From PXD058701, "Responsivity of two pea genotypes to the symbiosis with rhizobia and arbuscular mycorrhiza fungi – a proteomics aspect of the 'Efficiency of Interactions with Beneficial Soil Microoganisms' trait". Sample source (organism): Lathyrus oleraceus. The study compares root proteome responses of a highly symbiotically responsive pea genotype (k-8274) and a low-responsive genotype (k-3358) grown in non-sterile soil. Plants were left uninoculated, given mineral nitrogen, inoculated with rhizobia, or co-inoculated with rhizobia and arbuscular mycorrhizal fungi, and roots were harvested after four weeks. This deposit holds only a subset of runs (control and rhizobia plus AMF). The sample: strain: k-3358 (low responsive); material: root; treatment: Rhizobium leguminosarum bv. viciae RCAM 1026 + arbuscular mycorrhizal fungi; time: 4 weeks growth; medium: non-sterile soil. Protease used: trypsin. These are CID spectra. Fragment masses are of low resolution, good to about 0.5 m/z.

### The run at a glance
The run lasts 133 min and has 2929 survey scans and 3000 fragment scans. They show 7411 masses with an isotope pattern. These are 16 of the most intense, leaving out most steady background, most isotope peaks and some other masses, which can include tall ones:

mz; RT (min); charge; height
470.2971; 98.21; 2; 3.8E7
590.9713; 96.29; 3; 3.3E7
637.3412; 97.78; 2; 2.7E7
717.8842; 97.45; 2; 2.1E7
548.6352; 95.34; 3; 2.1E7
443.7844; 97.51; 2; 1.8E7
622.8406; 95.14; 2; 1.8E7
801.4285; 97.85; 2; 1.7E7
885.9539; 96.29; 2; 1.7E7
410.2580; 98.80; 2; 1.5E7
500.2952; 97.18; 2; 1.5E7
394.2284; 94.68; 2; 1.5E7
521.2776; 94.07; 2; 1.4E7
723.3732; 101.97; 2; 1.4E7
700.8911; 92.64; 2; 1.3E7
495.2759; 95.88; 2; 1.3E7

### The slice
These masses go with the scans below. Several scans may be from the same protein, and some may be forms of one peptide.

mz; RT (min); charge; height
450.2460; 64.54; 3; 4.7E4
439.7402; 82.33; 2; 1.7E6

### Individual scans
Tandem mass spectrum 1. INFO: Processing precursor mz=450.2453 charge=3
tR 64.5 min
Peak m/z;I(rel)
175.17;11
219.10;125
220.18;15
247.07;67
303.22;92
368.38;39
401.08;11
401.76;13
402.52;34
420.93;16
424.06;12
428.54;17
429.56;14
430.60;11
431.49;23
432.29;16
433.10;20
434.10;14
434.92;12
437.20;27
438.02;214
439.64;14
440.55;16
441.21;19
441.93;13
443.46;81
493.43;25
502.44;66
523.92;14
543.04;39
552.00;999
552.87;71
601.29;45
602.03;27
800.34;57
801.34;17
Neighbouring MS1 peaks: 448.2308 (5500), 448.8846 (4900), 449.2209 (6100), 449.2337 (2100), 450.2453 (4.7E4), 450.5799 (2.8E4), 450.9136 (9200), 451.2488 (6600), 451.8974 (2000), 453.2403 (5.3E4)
Proposed peptide: FVVEKAEQDKR [firm]
Protein: Prohibitin (KIW84_073807, A0A9D4VPM9)
Peak annotations:
mz,ion
219.10,a2
247.07,b2
303.22,y2
368.38,y9(3+)
402.52,b7(2+)
438.02,y7(2+)
493.43,y8-H2O(2+)
502.44,y8(2+)
552.00,y9(2+)
601.29,y10(2+)

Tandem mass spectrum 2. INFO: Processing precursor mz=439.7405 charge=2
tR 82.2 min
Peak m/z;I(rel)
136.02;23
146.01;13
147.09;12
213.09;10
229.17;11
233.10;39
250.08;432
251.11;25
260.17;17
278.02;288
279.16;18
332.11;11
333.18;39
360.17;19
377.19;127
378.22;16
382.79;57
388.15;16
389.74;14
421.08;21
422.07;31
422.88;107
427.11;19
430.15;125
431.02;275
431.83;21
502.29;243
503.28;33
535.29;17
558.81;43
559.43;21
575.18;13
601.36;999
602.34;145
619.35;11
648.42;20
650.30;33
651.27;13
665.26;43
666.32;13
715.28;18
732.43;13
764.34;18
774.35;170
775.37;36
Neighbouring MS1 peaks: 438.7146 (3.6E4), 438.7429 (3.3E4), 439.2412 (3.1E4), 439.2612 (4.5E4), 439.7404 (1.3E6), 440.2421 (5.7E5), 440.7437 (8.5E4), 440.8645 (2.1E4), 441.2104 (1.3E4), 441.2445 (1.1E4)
Proposed peptide: NYVNQLK [firm]
Protein: SCP domain-containing protein (KIW84_015602, A0A9D5BR92)
Peak annotations:
mz,ion
136.02,immonium Y
250.08,a2
278.02,b2
377.19,b3
378.22,b3+i
382.79,y6(2+)
431.02,precursor-H2O(2+)
502.29,y4
503.28,y4+i
601.36,y5

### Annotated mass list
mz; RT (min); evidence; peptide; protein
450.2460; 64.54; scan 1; FVVEKAEQDKR; Prohibitin (A0A9D4VPM9)
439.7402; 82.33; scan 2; NYVNQLK; SCP domain-containing protein (A0A9D5BR92)